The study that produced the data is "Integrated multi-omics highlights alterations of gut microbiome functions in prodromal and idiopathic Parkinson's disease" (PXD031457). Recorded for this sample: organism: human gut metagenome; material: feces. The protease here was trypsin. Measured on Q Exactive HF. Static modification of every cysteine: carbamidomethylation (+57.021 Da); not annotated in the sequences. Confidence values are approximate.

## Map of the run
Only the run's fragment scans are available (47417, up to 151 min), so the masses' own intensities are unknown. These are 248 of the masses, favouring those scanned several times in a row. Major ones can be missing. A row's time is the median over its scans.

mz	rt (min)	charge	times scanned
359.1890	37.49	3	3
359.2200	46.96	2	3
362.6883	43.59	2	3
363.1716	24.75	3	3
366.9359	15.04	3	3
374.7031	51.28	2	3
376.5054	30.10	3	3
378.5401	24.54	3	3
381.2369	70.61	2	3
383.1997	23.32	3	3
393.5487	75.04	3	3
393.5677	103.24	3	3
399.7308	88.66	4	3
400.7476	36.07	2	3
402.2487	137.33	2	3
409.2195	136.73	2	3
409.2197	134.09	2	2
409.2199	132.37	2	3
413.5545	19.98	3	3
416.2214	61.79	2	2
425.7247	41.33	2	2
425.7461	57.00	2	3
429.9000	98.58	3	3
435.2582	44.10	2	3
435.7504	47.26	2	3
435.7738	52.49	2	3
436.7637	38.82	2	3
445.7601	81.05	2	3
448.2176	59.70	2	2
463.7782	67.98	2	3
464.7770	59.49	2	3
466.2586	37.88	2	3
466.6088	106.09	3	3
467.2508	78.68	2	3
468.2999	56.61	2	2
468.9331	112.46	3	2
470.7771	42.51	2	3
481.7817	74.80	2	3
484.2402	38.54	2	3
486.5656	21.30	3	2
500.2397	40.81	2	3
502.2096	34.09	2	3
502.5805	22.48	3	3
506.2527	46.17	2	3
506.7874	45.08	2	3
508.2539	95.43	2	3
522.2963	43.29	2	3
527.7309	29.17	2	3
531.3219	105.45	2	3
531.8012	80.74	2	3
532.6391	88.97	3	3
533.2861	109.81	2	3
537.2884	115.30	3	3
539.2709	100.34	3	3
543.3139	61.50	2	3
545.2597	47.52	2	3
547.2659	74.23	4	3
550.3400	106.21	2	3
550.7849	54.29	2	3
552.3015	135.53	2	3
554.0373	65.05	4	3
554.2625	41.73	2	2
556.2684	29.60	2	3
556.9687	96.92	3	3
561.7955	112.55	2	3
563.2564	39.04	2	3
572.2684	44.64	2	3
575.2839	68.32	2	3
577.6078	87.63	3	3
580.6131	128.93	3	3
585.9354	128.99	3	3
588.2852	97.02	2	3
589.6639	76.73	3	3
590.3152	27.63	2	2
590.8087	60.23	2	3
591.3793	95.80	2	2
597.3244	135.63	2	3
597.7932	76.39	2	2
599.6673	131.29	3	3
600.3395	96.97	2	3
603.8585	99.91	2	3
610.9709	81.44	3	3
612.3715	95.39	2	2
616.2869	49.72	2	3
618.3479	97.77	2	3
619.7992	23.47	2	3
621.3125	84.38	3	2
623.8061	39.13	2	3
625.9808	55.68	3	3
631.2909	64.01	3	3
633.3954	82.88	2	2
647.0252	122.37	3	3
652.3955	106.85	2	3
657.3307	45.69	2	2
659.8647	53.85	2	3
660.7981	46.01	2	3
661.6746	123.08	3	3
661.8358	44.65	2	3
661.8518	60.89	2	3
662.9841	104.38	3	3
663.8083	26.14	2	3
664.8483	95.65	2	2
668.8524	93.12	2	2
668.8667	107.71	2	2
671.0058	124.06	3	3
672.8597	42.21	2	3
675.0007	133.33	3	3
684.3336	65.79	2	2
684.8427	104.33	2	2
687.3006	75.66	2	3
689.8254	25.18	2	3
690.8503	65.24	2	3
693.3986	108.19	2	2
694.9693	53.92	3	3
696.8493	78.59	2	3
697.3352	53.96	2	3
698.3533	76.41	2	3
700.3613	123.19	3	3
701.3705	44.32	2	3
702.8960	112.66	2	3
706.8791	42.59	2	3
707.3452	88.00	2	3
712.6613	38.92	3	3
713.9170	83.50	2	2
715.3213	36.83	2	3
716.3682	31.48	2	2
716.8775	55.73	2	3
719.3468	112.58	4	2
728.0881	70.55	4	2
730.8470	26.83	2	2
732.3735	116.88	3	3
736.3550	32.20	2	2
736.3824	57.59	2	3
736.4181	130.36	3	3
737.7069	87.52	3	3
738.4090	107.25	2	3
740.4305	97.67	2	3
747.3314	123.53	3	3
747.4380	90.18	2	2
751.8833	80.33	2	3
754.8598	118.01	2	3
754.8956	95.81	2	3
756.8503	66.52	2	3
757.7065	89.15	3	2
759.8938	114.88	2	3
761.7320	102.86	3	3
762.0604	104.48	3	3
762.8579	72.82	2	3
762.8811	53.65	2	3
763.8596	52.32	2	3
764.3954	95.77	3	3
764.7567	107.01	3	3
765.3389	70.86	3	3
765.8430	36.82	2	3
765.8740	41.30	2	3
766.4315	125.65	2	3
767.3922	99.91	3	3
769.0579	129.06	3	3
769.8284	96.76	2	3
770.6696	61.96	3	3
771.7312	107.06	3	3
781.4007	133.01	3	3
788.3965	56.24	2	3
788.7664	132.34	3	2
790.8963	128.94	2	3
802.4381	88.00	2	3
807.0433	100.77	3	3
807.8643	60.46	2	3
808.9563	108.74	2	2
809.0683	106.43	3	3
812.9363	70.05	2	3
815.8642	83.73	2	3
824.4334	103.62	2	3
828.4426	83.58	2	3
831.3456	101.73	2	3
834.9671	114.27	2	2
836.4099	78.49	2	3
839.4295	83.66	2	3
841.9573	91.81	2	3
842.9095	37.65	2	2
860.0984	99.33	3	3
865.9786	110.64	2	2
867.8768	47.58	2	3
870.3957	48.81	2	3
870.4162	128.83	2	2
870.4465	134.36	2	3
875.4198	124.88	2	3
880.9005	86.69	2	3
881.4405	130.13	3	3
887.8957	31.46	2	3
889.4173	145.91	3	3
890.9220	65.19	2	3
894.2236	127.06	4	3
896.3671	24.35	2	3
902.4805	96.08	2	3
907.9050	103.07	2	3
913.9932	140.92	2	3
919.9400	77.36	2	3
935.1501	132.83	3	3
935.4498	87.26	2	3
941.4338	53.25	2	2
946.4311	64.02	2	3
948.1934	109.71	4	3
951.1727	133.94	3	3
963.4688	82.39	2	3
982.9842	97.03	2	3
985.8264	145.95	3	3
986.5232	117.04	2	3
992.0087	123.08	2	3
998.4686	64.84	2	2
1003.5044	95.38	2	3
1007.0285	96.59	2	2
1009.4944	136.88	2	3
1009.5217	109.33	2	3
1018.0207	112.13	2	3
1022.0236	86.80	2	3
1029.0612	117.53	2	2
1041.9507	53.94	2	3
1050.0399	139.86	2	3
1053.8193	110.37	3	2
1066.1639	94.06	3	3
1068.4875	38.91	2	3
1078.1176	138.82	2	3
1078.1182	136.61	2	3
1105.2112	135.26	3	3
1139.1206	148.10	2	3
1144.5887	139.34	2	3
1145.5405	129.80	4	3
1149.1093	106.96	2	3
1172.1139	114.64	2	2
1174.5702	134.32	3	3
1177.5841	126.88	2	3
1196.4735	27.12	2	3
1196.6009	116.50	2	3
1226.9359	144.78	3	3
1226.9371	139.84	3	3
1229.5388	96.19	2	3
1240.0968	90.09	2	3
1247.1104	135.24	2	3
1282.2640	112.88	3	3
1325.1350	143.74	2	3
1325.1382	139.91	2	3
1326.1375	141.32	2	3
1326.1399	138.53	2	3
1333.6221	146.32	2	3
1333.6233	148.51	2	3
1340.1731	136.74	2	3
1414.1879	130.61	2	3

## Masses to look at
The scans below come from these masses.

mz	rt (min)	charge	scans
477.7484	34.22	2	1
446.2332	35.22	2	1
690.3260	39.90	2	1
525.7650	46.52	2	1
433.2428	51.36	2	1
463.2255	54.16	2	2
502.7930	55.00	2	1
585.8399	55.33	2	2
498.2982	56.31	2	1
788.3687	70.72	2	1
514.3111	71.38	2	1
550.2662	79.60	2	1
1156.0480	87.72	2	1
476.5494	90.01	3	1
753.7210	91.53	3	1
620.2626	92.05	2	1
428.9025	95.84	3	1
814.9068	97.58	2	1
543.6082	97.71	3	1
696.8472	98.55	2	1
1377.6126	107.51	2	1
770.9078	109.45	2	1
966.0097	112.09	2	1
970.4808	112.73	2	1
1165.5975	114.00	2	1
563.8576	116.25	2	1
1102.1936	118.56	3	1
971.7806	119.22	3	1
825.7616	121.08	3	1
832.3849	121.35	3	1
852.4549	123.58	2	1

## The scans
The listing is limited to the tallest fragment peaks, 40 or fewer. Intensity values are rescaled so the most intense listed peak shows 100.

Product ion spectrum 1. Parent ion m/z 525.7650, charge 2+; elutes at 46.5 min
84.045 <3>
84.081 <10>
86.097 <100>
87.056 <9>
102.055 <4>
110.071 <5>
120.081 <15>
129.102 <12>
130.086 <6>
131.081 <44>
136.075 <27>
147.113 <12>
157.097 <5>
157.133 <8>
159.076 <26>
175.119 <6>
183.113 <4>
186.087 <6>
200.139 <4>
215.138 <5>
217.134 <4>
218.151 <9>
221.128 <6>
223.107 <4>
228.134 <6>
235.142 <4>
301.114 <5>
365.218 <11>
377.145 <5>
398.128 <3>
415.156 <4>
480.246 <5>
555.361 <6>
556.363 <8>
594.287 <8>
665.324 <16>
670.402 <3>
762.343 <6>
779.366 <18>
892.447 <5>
Marked peaks: immonium K-NH3 = 84.081, immonium L/I = 86.097, immonium N = 87.056, immonium F = 120.081, y1-H2O = 129.102, y1-NH3 = 130.086, a2 = 131.081, y1 = 147.113, b2 = 159.076, int(NA) = 186.087, y2-H2O = 200.139, y2 = 218.151, int(LN) = 228.134, int(AND) = 301.114, y3 = 365.218, int(NDF) = 377.145, int(NAND) = 415.156, y4 = 480.246, y5 = 594.287, y6 = 665.324, y7-NH3 = 762.343, y7 = 779.366, y8 = 892.447
Peptide: SALNANDFAK - firm

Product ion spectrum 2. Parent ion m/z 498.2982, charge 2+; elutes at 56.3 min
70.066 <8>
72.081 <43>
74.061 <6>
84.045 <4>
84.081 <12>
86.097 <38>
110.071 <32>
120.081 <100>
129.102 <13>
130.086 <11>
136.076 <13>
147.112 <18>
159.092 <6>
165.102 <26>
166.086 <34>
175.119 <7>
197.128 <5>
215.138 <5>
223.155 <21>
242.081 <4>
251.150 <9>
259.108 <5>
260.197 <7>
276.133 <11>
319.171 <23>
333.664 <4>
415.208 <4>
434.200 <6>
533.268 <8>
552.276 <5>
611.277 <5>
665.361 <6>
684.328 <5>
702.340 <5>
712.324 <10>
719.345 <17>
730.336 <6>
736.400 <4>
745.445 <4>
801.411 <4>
Marked peaks: immonium V = 72.081, immonium K-NH3 = 84.081, immonium L/I = 86.097, immonium H = 110.071, y1-H2O = 129.102, y1-NH3 = 130.086, y1 = 147.112, a2 = 223.155, b2 = 251.150, y2 = 260.197, b5 = 552.276, b6 = 665.361, b7 = 736.400, y7 = 745.445
Peptide: HIDSVLALK - firm

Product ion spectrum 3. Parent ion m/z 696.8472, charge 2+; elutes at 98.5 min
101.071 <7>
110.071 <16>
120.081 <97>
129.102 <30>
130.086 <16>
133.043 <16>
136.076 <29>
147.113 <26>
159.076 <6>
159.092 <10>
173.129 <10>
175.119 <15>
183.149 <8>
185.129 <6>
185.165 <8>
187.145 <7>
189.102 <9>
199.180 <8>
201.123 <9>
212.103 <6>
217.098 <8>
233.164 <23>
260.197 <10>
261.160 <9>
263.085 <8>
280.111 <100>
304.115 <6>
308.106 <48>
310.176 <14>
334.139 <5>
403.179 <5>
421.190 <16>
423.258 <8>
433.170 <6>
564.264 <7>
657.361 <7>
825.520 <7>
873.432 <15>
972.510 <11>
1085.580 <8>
Marked peaks: immonium F = 120.081, y1-H2O = 129.102, y1-NH3 = 130.086, a1 = 133.043, immonium Y = 136.076, y1 = 147.113, int(VT-CO) = 173.129, int(VT) = 201.123, int(FI-CO) = 233.164, int(FI) = 261.160, a2 = 280.111, int(TDS) = 304.115, b2 = 308.106, y2 = 310.176, b3-H2O = 403.179, b3 = 421.190, y3 = 423.258, y5 = 657.361, y7 = 873.432, y8 = 972.510, y9 = 1085.580
Peptide: CFIVTDSFLYK - firm

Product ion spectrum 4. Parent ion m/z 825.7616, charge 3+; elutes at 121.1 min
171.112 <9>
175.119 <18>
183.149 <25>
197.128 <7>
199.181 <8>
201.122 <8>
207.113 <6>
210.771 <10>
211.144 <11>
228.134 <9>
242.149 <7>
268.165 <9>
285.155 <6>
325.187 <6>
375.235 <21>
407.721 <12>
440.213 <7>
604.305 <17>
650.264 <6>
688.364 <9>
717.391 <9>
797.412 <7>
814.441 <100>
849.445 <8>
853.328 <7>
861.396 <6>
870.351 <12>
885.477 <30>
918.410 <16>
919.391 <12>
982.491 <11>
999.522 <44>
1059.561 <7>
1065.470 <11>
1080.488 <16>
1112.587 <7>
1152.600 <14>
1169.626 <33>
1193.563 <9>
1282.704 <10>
Marked peaks: int(LG) = 171.112, y1 = 175.119, int(PI-CO) = 183.149, int(LS) = 201.122, int(PI) = 211.144, int(LN) = 228.134, int(GPI) = 268.165, int(GLN) = 285.155, int(PIN) = 325.187, y3 = 375.235, y7 2+ = 407.721, int(PIND) = 440.213, y5 = 604.305, b6 = 650.264, y6 = 717.391, y7-NH3 = 797.412, y7 = 814.441, b8-NH3 = 853.328, b8 = 870.351, y8 = 885.477, y9-NH3 = 982.491, y9 = 999.522, b10 = 1080.488, y11-NH3 = 1152.600, y11 = 1169.626, b11 = 1193.563, y12 = 1282.704
Peptide: MGNFEAYGPILLGLNAPINDLSR - firm

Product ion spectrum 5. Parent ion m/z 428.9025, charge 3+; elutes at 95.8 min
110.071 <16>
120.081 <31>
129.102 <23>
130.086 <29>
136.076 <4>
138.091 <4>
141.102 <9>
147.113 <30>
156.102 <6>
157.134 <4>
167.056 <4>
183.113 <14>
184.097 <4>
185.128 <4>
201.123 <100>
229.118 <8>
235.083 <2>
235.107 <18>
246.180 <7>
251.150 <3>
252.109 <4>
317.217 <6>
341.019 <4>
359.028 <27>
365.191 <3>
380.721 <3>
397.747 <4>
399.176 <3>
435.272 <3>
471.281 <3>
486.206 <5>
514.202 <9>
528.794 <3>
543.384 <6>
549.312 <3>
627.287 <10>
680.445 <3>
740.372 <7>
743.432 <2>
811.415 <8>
Marked peaks: immonium H = 110.071, immonium F = 120.081, y1-H2O = 129.102, y1-NH3 = 130.086, y1 = 147.113, int(LA-CO) = 157.134, int(LA) = 185.128, a2 = 201.123, b2 = 229.118, y2 = 246.180, int(HL) = 251.150, int(NH) = 252.109, y3 = 317.217, int(NHL) = 365.191, y7 2+ = 397.747, int(FNH) = 399.176, int(HLLA) = 435.272, y8 2+ = 471.281, int(DFNH) = 514.202, y9 2+ = 528.794, y5 = 543.384, y6 = 680.445
Peptide: DLDFNHLLAVK - firm

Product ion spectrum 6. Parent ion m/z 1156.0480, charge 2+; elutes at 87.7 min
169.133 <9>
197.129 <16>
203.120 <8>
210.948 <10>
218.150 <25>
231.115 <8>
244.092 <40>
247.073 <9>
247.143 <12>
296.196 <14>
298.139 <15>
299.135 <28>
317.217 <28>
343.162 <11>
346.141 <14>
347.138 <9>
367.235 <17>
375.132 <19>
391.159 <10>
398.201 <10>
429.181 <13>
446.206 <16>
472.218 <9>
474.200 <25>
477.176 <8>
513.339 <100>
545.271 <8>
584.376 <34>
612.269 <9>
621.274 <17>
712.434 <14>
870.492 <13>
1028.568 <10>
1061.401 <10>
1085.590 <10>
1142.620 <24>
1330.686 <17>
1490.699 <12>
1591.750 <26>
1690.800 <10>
Marked peaks: int(PV-CO) = 169.133, int(PV) = 197.129, int(MV-CO) = 203.120, y2 = 218.150, int(MV) = 231.115, b3 = 244.092, int(DM) = 247.073, int(VF) = 247.143, int(PVV) = 296.196, y3 = 317.217, int(DMV) = 346.141, a4 = 347.138, int(APVV) = 367.235, b4 = 375.132, a5 = 446.206, b5 = 474.200, y5 = 513.339, y6 = 584.376, b6 = 621.274, y8 = 712.434, y10 = 870.492, y12 = 1028.568, y13 = 1085.590, y14 = 1142.620, y16 = 1330.686, y17 = 1490.699, y18 = 1591.750, y19 = 1690.800
Peptide: GADMVFVTCGMGGGTGTGAAPVVAK - firm

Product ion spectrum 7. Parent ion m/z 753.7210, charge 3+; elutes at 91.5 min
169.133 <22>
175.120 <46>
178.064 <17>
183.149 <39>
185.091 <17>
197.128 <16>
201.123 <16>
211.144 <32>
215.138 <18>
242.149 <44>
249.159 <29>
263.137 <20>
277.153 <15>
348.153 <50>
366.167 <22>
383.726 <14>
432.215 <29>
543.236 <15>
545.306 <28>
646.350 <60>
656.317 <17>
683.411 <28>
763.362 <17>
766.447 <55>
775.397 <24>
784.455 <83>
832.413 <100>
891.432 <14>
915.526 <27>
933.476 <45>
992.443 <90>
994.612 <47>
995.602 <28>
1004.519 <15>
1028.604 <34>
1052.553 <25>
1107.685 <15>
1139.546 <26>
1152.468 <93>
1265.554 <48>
Marked peaks: y1 = 175.120, int(PI-CO) = 183.149, int(LT-H2O) = 197.128, int(PI) = 211.144, int(LT) = 215.138, int(AGL) = 242.149, b6-NH3 2+ = 277.153, b8-H2O 2+ = 383.726, y3 = 432.215, y4 = 545.306, y5 = 646.350, b7 = 683.411, b8-H2O = 766.447, y6 = 775.397, b8 = 784.455, y7 = 832.413, y8 = 992.443, b10 = 994.612, b11 = 1107.685, y9 = 1152.468, y10 = 1265.554
Peptide: KAIEAGLTPILCCGETLEQR - firm

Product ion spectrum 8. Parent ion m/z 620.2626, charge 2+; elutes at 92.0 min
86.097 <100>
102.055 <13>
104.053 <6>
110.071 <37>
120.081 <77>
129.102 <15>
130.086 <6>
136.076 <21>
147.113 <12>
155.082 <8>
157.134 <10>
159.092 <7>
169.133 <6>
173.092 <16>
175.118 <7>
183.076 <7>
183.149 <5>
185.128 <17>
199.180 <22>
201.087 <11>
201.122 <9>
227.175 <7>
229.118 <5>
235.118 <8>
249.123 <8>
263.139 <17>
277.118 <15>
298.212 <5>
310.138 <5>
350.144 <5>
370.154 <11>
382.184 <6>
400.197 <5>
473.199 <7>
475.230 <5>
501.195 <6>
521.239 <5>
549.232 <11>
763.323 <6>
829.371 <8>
Marked peaks: a1 = 102.055, immonium M = 104.053, immonium H = 110.071, immonium F = 120.081, a2 = 173.092, b2-H2O = 183.076, b2 = 201.087, y2 = 263.139, int(TMH) = 370.154, y3-H2O = 382.184, y3 = 400.197, int(MTMH) = 501.195, y6 = 763.323
Peptide: EAFEMTMHPF - fair

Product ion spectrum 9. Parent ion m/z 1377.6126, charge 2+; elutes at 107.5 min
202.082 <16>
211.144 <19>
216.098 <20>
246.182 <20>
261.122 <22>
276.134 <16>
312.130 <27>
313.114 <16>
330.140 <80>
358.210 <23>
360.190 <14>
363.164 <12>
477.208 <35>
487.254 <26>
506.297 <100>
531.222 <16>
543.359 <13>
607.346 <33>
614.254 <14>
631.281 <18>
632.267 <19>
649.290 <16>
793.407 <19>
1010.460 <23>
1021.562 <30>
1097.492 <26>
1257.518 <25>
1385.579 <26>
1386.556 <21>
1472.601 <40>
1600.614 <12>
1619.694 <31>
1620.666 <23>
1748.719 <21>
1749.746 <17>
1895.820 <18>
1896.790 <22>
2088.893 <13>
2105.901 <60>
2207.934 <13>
Marked peaks: b2 = 202.082, int(PL) = 211.144, int(SQ) = 216.098, y2 = 246.182, int(PY) = 261.122, int(QF) = 276.134, b3-H2O = 312.130, b3-NH3 = 313.114, b3 = 330.140, int(PLF) = 358.210, int(PYV) = 360.190, int(SQF) = 363.164, b4 = 477.208, int(PLFE) = 487.254, y4 = 506.297, b5-NH3 = 531.222, y5 = 607.346, b6-H2O = 631.281, b6-NH3 = 632.267, b6 = 649.290, y7 = 793.407, y9 = 1010.460, y10 = 1097.492, y11 = 1257.518, y13 = 1385.579, y14 = 1472.601, y15 = 1619.694, y16 = 1748.719, y19-NH3 = 2088.893, y19 = 2105.901
Peptide: NSQFATPLFEFSGACSGCGETPYVK - firm

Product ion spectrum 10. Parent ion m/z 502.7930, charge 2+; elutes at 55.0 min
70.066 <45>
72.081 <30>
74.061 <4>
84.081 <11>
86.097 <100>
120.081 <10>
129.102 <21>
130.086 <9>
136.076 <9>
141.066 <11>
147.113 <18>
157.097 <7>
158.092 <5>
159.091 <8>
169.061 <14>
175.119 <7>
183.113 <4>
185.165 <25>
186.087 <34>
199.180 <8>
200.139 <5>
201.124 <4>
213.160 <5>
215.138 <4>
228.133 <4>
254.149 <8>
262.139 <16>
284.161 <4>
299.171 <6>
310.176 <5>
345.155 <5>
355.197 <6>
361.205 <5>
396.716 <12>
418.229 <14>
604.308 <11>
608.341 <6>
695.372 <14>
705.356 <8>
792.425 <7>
Marked peaks: immonium P = 70.066, immonium V = 72.081, immonium K-NH3 = 84.081, immonium L/I = 86.097, y1-H2O = 129.102, y1-NH3 = 130.086, immonium Y = 136.076, y1 = 147.113, a2 = 185.165, b2 = 213.160, int(GLQ) = 299.171, y2 = 310.176, int(LPSG) = 355.197, y7 2+ = 396.716, y5 = 608.341, y6 = 695.372, y7 = 792.425
Peptide: VLPSGLQYK - good

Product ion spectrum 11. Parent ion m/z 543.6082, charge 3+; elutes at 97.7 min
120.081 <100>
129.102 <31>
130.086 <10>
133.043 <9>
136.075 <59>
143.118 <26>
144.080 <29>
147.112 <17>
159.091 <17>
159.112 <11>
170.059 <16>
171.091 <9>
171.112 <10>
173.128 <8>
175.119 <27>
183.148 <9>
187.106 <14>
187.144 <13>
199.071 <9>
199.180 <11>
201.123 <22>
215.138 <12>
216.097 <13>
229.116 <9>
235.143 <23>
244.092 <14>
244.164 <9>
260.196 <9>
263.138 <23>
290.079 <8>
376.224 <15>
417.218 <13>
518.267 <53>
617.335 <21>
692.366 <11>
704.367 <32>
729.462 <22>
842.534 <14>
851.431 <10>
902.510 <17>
Marked peaks: immonium F = 120.081, immonium C(cam) = 133.043, immonium Y = 136.075, int(SV-CO) = 159.112, int(VT-CO) = 173.128, y1 = 175.119, int(SV) = 187.106, int(VT) = 201.123, a2 = 235.143, b2 = 263.138, int(CE) = 290.079, b3 = 376.224, y3 = 417.218, y4 = 518.267, y5 = 617.335, y6 = 704.367, y7 = 851.431
Peptide: VYLLCEFSVTQNR - firm

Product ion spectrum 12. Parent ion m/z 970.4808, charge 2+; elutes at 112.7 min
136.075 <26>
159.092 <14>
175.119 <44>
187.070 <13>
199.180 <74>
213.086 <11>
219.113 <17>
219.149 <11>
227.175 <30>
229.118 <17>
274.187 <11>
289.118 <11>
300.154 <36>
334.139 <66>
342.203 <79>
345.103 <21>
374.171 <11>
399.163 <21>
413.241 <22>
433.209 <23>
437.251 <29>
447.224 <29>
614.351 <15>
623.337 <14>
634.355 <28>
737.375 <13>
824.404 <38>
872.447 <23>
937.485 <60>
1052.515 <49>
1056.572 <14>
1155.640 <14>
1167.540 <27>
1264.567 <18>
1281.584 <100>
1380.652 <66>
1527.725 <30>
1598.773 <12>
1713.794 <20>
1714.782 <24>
Marked peaks: immonium Y = 136.075, immonium W = 159.092, y1 = 175.119, int(DA) = 187.070, a2 = 199.180, int(AF) = 219.113, b2 = 227.175, int(ID) = 229.118, y2 = 274.187, int(IDA) = 300.154, int(DAF) = 334.139, b3 = 342.203, int(NDD) = 345.103, b4 = 413.241, int(DAFV) = 433.209, y3 = 437.251, int(IDAF) = 447.224, y4 = 623.337, y5 = 737.375, y6 = 824.404, y7 = 937.485, y8 = 1052.515, y9 = 1167.540, y10-NH3 = 1264.567, y10 = 1281.584, y11 = 1380.652, y12 = 1527.725, y13 = 1598.773, y14 = 1713.794
Peptide: LIDAFVNDDLSNWYVR - firm

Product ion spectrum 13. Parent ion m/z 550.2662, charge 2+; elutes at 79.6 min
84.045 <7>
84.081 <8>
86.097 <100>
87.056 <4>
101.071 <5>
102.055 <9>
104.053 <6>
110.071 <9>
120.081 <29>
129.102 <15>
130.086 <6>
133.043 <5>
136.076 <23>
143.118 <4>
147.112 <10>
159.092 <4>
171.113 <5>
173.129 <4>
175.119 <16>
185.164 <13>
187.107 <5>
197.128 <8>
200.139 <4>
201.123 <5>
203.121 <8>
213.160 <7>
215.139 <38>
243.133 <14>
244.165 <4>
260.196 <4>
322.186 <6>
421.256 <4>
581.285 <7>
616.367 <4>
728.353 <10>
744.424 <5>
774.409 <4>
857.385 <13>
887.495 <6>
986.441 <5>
Marked peaks: immonium E-H2O = 84.045, immonium L/I = 86.097, immonium E = 102.055, immonium F = 120.081, immonium C(cam) = 133.043, y1 = 175.119, a2 = 215.139, b2 = 243.133, y2 = 322.186, y3 = 421.256, y4 = 581.285, y5 = 728.353, y7 = 986.441
Peptide: LEEFCVFR - firm

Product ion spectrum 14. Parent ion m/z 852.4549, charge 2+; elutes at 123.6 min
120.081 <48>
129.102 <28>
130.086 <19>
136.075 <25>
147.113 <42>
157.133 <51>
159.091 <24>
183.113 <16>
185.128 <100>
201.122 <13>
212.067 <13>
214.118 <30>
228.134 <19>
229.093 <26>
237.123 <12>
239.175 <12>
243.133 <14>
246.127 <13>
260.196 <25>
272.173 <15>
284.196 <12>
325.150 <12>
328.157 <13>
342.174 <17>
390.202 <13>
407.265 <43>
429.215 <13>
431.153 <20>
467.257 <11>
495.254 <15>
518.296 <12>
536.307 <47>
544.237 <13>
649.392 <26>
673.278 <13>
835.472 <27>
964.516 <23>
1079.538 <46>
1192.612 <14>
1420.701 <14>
Marked peaks: immonium F = 120.081, y1-H2O = 129.102, y1-NH3 = 130.086, y1 = 147.113, a2 = 157.133, immonium W = 159.091, b2 = 185.128, int(VN) = 214.118, int(NL) = 228.134, int(NN) = 229.093, int(IE) = 243.133, y2 = 260.196, b3 = 284.196, int(NNL) = 342.174, int(IEF) = 390.202, y3 = 407.265, int(EWI) = 429.215, int(DEW) = 431.153, b5-NH3 = 495.254, y4-H2O = 518.296, y4 = 536.307, int(LDEW) = 544.237, y5 = 649.392, y6 = 835.472, y7 = 964.516, y8 = 1079.538, y9 = 1192.612, y11 = 1420.701
Peptide: LAVNNLDEWIEFLK - firm

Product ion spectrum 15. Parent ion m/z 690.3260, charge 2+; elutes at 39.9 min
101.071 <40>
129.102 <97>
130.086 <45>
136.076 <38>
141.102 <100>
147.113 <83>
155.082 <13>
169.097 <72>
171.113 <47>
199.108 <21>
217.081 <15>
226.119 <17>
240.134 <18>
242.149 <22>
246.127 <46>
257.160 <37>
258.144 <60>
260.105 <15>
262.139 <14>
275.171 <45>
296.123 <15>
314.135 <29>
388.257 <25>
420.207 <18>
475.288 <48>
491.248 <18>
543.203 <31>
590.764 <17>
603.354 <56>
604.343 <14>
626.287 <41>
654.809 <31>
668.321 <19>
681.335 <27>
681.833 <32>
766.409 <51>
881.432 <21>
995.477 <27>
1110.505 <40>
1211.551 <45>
Marked peaks: immonium Q = 101.071, y1-H2O = 129.102, y1-NH3 = 130.086, immonium Y = 136.076, a2 = 141.102, y1 = 147.113, b2 = 169.097, int(PT-CO) = 171.113, int(PT) = 199.108, int(TD) = 217.081, a3 = 242.149, y2-H2O = 257.160, y2-NH3 = 258.144, y2 = 275.171, int(PTD-H2O) = 296.123, int(PTD) = 314.135, y3 = 388.257, y4 = 475.288, int(PTDND) = 543.203, y12 2+ = 654.809, y7 = 766.409, y8 = 881.432, y9 = 995.477, y10 = 1110.505, y11 = 1211.551
Peptide: APTDNDYGASLQK - firm

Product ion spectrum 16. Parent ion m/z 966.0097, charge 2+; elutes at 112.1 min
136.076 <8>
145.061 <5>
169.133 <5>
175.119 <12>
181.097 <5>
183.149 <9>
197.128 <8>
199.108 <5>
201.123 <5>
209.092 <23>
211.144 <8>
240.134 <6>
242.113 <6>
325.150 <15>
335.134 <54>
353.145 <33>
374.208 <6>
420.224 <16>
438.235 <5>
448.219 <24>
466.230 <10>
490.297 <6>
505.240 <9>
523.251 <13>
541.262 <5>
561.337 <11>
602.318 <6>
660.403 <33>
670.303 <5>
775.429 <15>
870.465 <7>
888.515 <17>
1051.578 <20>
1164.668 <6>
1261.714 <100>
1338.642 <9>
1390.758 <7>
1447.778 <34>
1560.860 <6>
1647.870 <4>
Marked peaks: immonium Y = 136.076, int(GS) = 145.061, y1 = 175.119, int(PL-CO) = 183.149, a2 = 199.108, int(SL) = 201.123, b2-H2O = 209.092, int(PL) = 211.144, int(PGS) = 242.113, b4-H2O = 353.145, int(PLY) = 374.208, b5-H2O = 466.230, y4 = 490.297, b6-H2O = 523.251, b6 = 541.262, y5 = 561.337, int(PLYLD) = 602.318, y6 = 660.403, b7 = 670.303, y7 = 775.429, y8 = 888.515, y9 = 1051.578, y10 = 1164.668, y11 = 1261.714, y12 = 1390.758, y13 = 1447.778, y14 = 1560.860
Peptide: EPGSLGEPLYLDVATTLR - firm

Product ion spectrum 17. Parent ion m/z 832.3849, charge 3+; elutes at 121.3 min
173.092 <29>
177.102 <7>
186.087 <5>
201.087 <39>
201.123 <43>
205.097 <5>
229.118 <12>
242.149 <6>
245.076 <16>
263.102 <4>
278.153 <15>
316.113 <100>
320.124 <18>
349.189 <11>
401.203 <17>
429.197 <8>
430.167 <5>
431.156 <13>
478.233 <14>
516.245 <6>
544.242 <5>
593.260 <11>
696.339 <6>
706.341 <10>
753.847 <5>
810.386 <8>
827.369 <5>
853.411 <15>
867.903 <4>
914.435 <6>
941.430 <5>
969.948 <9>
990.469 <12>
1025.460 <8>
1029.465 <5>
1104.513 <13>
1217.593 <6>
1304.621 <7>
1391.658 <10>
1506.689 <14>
Marked peaks: a2 = 173.092, int(GF-CO) = 177.102, int(QG) = 186.087, b2 = 201.087, int(SI) = 201.123, int(GF) = 205.097, int(DI) = 229.118, int(IQ) = 242.149, int(ED) = 245.076, int(FD) = 263.102, y2 = 278.153, b3 = 316.113, int(GFD) = 320.124, y3 = 349.189, a4 = 401.203, b4 = 429.197, y4 = 478.233, y9-NH3 2+ = 544.242, y5 = 593.260, y12 2+ = 696.339, y6 = 706.341, y13 2+ = 753.847, y14 2+ = 810.386, y7 = 853.411, y15 2+ = 867.903, y16 2+ = 941.430, y17 2+ = 969.948, y8 = 990.469, y18-NH3 2+ = 1025.460, y9 = 1104.513, y10 = 1217.593, y11 = 1304.621, y13 = 1506.689
Peptide: AEDIQGFDIDSSINHFLDEAMK - firm

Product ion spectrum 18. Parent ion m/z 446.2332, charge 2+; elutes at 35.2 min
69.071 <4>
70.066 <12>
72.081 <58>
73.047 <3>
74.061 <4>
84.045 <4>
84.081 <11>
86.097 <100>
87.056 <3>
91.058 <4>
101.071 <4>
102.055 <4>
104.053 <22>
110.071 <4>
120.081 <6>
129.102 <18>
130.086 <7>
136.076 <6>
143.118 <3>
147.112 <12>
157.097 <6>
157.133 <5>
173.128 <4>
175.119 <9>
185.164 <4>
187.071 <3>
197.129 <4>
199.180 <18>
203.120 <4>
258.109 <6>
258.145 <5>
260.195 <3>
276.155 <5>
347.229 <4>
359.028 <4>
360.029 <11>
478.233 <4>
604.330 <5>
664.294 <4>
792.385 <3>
Marked peaks: immonium V = 72.081, immonium E-H2O = 84.045, immonium K-NH3 = 84.081, immonium L/I = 86.097, immonium E = 102.055, immonium M = 104.053, a2 = 129.102, y1-NH3 = 130.086, y1 = 147.112, b2 = 157.097, int(GAE) = 258.109, y2 = 260.195, y3 = 347.229, y6 = 604.330, y8 = 792.385
Peptide: VGMGAESIK - good

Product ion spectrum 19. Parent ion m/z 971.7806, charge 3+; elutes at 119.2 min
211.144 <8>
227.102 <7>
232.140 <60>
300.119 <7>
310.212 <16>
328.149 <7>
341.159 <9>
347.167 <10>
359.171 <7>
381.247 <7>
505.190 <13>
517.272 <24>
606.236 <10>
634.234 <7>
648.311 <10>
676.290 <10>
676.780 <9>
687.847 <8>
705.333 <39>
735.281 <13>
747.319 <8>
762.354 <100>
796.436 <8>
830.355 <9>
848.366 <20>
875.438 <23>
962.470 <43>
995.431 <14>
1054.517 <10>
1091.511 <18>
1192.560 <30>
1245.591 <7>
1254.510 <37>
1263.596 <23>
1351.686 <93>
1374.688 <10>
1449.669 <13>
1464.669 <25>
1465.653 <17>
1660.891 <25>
Marked peaks: int(PI) = 211.144, int(PE) = 227.102, y2 = 232.140, b3 = 328.149, int(WAT-H2O) = 341.159, y3 = 347.167, int(WAT) = 359.171, int(PEYD) = 505.190, y5 = 517.272, b5 = 606.236, int(PEYDE) = 634.234, y6 = 648.311, y7 = 705.333, b6 = 735.281, int(PEYDEL) = 747.319, y8 = 762.354, b7-H2O = 830.355, b7 = 848.366, y9 = 875.438, y10 = 962.470, b8 = 995.431, y11 = 1091.511, y12 = 1192.560, y13-H2O = 1245.591, b11 = 1254.510, y13 = 1263.596, y14 = 1449.669
Peptide: TPEYDELFSGDPIWATESIGGMGLDGR - firm
Probable co-eluting peptide: ALVPVLPSIEEFPYTIR/2 at m/z 972.55, with b4 = 381.247, y6 = 796.436, y8 = 1054.517, y11 = 1351.686, y14 = 1660.891

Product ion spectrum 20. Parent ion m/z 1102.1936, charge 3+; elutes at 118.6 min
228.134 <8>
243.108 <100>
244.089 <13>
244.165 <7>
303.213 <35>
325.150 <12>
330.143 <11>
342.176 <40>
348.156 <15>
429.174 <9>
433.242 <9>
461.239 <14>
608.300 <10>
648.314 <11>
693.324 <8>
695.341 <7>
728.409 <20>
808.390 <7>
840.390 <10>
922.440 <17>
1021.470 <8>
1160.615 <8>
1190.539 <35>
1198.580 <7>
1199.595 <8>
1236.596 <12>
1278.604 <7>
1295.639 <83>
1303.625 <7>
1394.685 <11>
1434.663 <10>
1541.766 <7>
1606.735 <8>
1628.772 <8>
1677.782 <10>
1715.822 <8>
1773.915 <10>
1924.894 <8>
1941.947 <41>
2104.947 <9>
Marked peaks: int(QV) = 228.134, b2 = 243.108, y2 = 303.213, b3-NH3 = 325.150, int(PSY-H2O) = 330.143, b3 = 342.176, int(PSY) = 348.156, int(PSYL) = 461.239, y10 2+ = 648.314, int(PSYLFS) = 695.341, y6 = 808.390, y7 = 922.440, y9 = 1198.580, b10 = 1199.595, y10-NH3 = 1278.604, y10 = 1295.639, y11 = 1394.685, y12 = 1541.766, y14 = 1715.822, y16-NH3 = 1924.894, y16 = 1941.947
Peptide: NQVPSYLFSYYPESSFVPYINFNEDKR with an M+1 precursor - good

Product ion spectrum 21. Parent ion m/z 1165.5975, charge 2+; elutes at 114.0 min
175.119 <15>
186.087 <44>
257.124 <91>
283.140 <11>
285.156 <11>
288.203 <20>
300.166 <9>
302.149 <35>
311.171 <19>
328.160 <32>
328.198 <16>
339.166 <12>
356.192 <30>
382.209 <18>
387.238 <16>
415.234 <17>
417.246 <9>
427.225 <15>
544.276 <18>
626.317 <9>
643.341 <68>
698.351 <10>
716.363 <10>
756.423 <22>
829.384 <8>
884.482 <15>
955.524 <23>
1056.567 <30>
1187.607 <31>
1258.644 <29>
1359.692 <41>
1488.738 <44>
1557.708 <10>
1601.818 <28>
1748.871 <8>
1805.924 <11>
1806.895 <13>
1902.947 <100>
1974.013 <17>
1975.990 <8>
Marked peaks: y1 = 175.119, b2 = 186.087, b3 = 257.124, int(NAV) = 285.156, y2 = 288.203, int(PGF) = 302.149, a4 = 328.198, b4-NH3 = 339.166, b4 = 356.192, int(PGFI) = 415.234, y3 = 417.246, b5 = 427.225, int(PGFIE) = 544.276, y5-NH3 = 626.317, y5 = 643.341, y6 = 756.423, y7 = 884.482, y8 = 955.524, y9 = 1056.567, y10 = 1187.607, y11 = 1258.644, y12 = 1359.692, y13 = 1488.738, y14 = 1601.818, y15 = 1748.871, y17 = 1902.947, y18 = 1974.013
Peptide: ANAVAPGFIETAMTAQLPEEIR with an M+1 precursor - firm

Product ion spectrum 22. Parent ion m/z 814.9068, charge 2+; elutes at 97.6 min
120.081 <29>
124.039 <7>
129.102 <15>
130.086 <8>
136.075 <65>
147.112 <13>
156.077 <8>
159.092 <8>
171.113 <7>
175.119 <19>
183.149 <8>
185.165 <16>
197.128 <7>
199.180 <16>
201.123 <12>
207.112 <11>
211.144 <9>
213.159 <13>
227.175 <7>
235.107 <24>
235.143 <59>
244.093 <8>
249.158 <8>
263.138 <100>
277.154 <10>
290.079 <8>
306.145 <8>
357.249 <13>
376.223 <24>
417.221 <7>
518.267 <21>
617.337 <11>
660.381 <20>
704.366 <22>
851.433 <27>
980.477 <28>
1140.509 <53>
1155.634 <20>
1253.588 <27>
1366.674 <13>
Same neutral mass as scan 11, at another charge and at about the same time. Recurring here: scan 11's b2, b3, y1, y3, y4, y5, y6 and y7.
Marked peaks: immonium F = 120.081, immonium Y = 136.075, y1 = 175.119, int(LL-CO) = 199.180, int(VT) = 201.123, int(FS-CO) = 207.112, int(LL) = 227.175, int(FS) = 235.107, a2 = 235.143, int(YL-CO) = 249.158, b2 = 263.138, int(YL) = 277.154, int(CE) = 290.079, b3 = 376.223, y3 = 417.221, y4 = 518.267, y5 = 617.337, y6 = 704.366, y7 = 851.433, y8 = 980.477, y9 = 1140.509, y10 = 1253.588, y11 = 1366.674
Peptide: VYLLCEFSVTQNR - firm

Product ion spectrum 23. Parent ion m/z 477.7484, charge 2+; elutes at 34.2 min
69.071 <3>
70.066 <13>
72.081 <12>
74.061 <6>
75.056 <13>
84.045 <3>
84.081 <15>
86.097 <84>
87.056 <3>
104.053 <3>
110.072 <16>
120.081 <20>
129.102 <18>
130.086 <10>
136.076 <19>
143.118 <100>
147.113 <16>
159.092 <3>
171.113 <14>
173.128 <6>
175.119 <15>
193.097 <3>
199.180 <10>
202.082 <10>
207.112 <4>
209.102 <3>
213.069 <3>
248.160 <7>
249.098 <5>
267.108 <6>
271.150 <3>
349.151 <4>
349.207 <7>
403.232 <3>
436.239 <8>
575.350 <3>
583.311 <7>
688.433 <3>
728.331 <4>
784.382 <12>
Marked peaks: immonium T = 74.061, immonium K-NH3 = 84.081, immonium L/I = 86.097, immonium N = 87.056, immonium F = 120.081, y1-H2O = 129.102, y1-NH3 = 130.086, a2 = 143.118, y1 = 147.113, b2 = 171.113, int(SN) = 202.082, y2 = 248.160, int(SNF) = 349.151, y3 = 349.207, y4 = 436.239, y5 = 583.311, y7 = 784.382
Peptide: GISNFSTTK - firm

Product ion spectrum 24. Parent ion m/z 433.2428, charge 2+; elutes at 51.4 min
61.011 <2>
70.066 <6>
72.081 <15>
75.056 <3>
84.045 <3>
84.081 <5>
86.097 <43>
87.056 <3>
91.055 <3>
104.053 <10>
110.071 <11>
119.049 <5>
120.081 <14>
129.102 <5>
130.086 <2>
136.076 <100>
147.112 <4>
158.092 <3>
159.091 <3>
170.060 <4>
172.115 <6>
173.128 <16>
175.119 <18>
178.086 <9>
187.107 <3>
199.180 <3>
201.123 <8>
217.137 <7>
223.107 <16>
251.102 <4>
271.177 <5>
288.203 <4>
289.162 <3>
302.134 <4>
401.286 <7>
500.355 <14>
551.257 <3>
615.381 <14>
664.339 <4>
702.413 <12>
Marked peaks: immonium V = 72.081, immonium L/I = 86.097, immonium Y = 136.076, y1-NH3 = 158.092, y1 = 175.119, a2 = 223.107, b2 = 251.102, y2-NH3 = 271.177, y2 = 288.203, int(SDV) = 302.134, y3 = 401.286, y4 = 500.355, y5 = 615.381, y6 = 702.413
Peptide: YSDVLLR - firm

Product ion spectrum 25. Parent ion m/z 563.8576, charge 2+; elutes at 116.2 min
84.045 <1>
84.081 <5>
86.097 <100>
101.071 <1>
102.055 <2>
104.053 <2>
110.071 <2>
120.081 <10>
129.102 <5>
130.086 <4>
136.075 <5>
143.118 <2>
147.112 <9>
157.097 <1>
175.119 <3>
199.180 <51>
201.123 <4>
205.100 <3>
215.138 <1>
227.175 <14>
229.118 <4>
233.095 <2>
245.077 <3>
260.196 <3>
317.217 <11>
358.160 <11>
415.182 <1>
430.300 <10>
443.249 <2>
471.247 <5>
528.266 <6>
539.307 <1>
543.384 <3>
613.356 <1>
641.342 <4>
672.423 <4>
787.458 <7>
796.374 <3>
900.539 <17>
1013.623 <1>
Marked peaks: immonium E-H2O = 84.045, immonium K-NH3 = 84.081, immonium L/I = 86.097, immonium E = 102.055, y1-H2O = 129.102, y1-NH3 = 130.086, y1 = 147.112, a2 = 199.180, int(LD-CO) = 201.123, b2 = 227.175, int(LD) = 229.118, int(DE) = 245.077, y2 = 260.196, y3 = 317.217, int(LDE) = 358.160, y4 = 430.300, int(ILDE) = 471.247, y5 = 543.384, y6 = 672.423, y7 = 787.458, y8 = 900.539, y9 = 1013.623
Peptide: LILDEILGIK - firm

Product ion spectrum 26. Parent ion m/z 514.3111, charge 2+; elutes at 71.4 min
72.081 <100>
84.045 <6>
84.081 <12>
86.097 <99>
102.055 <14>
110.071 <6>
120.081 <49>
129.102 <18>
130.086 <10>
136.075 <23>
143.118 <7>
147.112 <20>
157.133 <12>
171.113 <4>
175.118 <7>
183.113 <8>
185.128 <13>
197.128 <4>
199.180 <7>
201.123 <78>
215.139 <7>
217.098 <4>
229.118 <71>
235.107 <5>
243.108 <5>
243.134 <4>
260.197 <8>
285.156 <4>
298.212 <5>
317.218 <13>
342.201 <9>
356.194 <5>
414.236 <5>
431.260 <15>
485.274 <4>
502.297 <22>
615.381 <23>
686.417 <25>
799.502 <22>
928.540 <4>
Marked peaks: immonium V = 72.081, immonium E-H2O = 84.045, immonium K-NH3 = 84.081, immonium L/I = 86.097, immonium E = 102.055, y1-H2O = 129.102, y1-NH3 = 130.086, int(GL-CO) = 143.118, y1 = 147.112, int(LA-CO) = 157.133, int(GL) = 171.113, int(LA) = 185.128, a2 = 201.123, int(EL-CO) = 215.139, b2 = 229.118, int(ANG) = 243.108, int(EL) = 243.134, y2 = 260.197, int(NGL) = 285.156, int(LAL) = 298.212, y3 = 317.218, b3 = 342.201, int(LANG) = 356.194, y4-NH3 = 414.236, y4 = 431.260, y5-NH3 = 485.274, y5 = 502.297, y6 = 615.381, y7 = 686.417, y8 = 799.502, y9 = 928.540
Peptide: VELALANGLK - firm

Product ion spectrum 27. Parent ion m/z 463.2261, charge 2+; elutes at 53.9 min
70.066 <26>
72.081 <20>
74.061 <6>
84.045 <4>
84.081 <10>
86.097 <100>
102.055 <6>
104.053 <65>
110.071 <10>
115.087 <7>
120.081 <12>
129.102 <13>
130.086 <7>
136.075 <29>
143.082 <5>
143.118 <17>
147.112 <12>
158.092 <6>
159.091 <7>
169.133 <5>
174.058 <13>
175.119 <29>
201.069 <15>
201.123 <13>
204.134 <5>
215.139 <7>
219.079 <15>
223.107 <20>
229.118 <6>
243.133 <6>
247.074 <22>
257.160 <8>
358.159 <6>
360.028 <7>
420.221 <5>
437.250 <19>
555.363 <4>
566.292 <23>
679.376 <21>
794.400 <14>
Marked peaks: immonium V = 72.081, immonium E-H2O = 84.045, immonium L/I = 86.097, immonium E = 102.055, immonium M = 104.053, immonium Y = 136.075, y1-NH3 = 158.092, y1 = 175.119, int(DI-CO) = 201.123, int(IE-CO) = 215.139, a2 = 219.079, int(DI) = 229.118, int(IE) = 243.133, b2 = 247.074, y2-NH3 = 257.160, int(DIE) = 358.159, y3-NH3 = 420.221, y3 = 437.250, y4 = 566.292, y5 = 679.376, y6 = 794.400
Peptide: MDIEYVR - good

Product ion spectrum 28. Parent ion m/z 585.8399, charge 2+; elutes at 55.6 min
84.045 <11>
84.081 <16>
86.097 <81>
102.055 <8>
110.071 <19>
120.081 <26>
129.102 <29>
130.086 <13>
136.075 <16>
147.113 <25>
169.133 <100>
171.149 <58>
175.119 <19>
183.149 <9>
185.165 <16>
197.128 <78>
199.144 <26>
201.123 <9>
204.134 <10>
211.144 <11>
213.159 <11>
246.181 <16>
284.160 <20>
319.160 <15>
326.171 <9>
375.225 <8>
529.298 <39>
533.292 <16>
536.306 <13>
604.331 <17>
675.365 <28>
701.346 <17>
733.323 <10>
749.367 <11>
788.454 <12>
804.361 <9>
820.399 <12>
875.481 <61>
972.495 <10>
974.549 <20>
Marked peaks: immonium E-H2O = 84.045, immonium K-NH3 = 84.081, immonium L/I = 86.097, immonium E = 102.055, y1-H2O = 129.102, y1-NH3 = 130.086, y1 = 147.113, a2 = 169.133, b2 = 197.128, int(SL) = 201.123, y2 = 246.181, int(PVS) = 284.160, y3 = 375.225, y5 = 533.292, y11 2+ = 536.306, y6 = 604.331, y7 = 675.365, y8 = 788.454, y9 = 875.481, y10 = 974.549
Peptide: VPVSLAAGTEVK - firm

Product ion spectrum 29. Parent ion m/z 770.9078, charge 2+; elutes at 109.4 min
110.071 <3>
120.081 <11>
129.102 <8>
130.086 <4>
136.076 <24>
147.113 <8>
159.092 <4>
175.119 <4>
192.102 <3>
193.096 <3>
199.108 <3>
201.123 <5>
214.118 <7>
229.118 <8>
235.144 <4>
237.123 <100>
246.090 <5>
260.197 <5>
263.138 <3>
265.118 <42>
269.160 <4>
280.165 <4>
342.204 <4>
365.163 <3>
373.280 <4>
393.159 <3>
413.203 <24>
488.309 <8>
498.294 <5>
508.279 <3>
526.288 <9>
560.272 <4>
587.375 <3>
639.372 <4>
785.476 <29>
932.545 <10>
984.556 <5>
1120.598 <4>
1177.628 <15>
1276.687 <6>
Marked peaks: immonium F = 120.081, y1-H2O = 129.102, y1-NH3 = 130.086, immonium Y = 136.076, y1 = 147.113, int(PT) = 199.108, int(TV) = 201.123, int(VGG) = 214.118, int(DI) = 229.118, int(YV-CO) = 235.144, a2 = 237.123, int(GGM) = 246.090, y2 = 260.197, int(YV) = 263.138, b2 = 265.118, int(DIL) = 342.204, y3 = 373.280, int(GGMF) = 393.159, int(PTVD) = 413.203, y4 = 488.309, int(PTVDI) = 526.288, y5 = 587.375, int(PTVDIL) = 639.372, y7 = 785.476, y8 = 932.545, y10 = 1120.598, y11 = 1177.628, y12 = 1276.687
Peptide: TYVGGMFPTVDILK - firm

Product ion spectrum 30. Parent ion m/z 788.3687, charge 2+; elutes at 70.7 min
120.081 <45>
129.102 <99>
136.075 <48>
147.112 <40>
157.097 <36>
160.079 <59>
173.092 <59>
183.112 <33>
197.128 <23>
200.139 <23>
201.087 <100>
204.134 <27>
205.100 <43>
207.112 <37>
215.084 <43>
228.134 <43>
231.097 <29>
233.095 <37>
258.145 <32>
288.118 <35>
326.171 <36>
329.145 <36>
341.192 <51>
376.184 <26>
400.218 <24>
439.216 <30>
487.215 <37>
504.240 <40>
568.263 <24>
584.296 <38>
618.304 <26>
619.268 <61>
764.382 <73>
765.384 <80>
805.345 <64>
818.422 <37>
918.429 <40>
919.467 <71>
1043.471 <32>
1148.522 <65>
Marked peaks: y1-H2O = 129.102, immonium Y = 136.075, y1 = 147.112, a2 = 205.100, b2-H2O = 215.084, b2 = 233.095, y2-H2O = 258.145, int(TEG) = 288.118, int(PVE) = 326.171, y3 = 439.216, y4 = 568.263, y6 = 764.382, y6 iso1 = 765.384
Peptide: MTEGIYDPVEYEK with an M+2 precursor - fair

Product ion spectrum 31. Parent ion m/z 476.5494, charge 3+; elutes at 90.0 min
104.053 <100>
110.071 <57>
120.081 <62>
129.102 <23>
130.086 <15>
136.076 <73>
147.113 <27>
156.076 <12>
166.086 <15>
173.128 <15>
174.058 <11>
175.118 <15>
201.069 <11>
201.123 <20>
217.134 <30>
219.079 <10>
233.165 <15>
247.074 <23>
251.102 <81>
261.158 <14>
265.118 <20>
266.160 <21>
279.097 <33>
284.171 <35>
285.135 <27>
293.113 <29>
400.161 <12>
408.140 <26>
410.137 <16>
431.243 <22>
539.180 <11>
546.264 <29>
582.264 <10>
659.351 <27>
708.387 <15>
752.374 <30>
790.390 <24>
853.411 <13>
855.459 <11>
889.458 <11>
Marked peaks: immonium M = 104.053, immonium H = 110.071, immonium F = 120.081, y1-H2O = 129.102, y1-NH3 = 130.086, immonium Y = 136.076, y1 = 147.113, a2 = 219.079, b2 = 247.074, int(DY-CO) = 251.102, int(YE-CO) = 265.118, y2-H2O = 266.160, int(DY) = 279.097, y2 = 284.171, int(FH) = 285.135, int(YE) = 293.113, int(DFH) = 400.161, int(DYE) = 408.140, b3 = 410.137, y3 = 431.243, b4 = 539.180, y4 = 546.264, y5 = 659.351, y6 = 790.390, y7 = 889.458
Peptide: MDYEVMLDFHK - firm

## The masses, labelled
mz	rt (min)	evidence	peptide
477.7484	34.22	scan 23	GISNFSTTK
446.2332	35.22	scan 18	VGMGAESIK
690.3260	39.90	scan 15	APTDNDYGASLQK
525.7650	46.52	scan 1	SALNANDFAK
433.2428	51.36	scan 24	YSDVLLR
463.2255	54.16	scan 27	MDIEYVR
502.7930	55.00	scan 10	VLPSGLQYK
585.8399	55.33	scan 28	VPVSLAAGTEVK
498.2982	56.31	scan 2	HIDSVLALK
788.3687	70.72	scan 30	MTEGIYDPVEYEK with an M+2 precursor (uncertain)
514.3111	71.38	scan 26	VELALANGLK
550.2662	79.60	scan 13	LEEFCVFR
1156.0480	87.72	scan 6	GADMVFVTCGMGGGTGTGAAPVVAK
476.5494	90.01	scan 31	MDYEVMLDFHK
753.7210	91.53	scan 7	KAIEAGLTPILCCGETLEQR
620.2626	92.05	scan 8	EAFEMTMHPF (uncertain)
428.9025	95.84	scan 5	DLDFNHLLAVK
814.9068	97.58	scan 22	VYLLCEFSVTQNR
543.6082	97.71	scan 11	VYLLCEFSVTQNR
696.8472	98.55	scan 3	CFIVTDSFLYK
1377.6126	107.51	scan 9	NSQFATPLFEFSGACSGCGETPYVK
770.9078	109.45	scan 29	TYVGGMFPTVDILK
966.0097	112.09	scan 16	EPGSLGEPLYLDVATTLR
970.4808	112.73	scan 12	LIDAFVNDDLSNWYVR
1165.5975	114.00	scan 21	ANAVAPGFIETAMTAQLPEEIR with an M+1 precursor
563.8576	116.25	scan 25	LILDEILGIK
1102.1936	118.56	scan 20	NQVPSYLFSYYPESSFVPYINFNEDKR with an M+1 precursor
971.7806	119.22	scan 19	TPEYDELFSGDPIWATESIGGMGLDGR
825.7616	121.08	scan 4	MGNFEAYGPILLGLNAPINDLSR
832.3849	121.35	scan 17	AEDIQGFDIDSSINHFLDEAMK
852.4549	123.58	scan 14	LAVNNLDEWIEFLK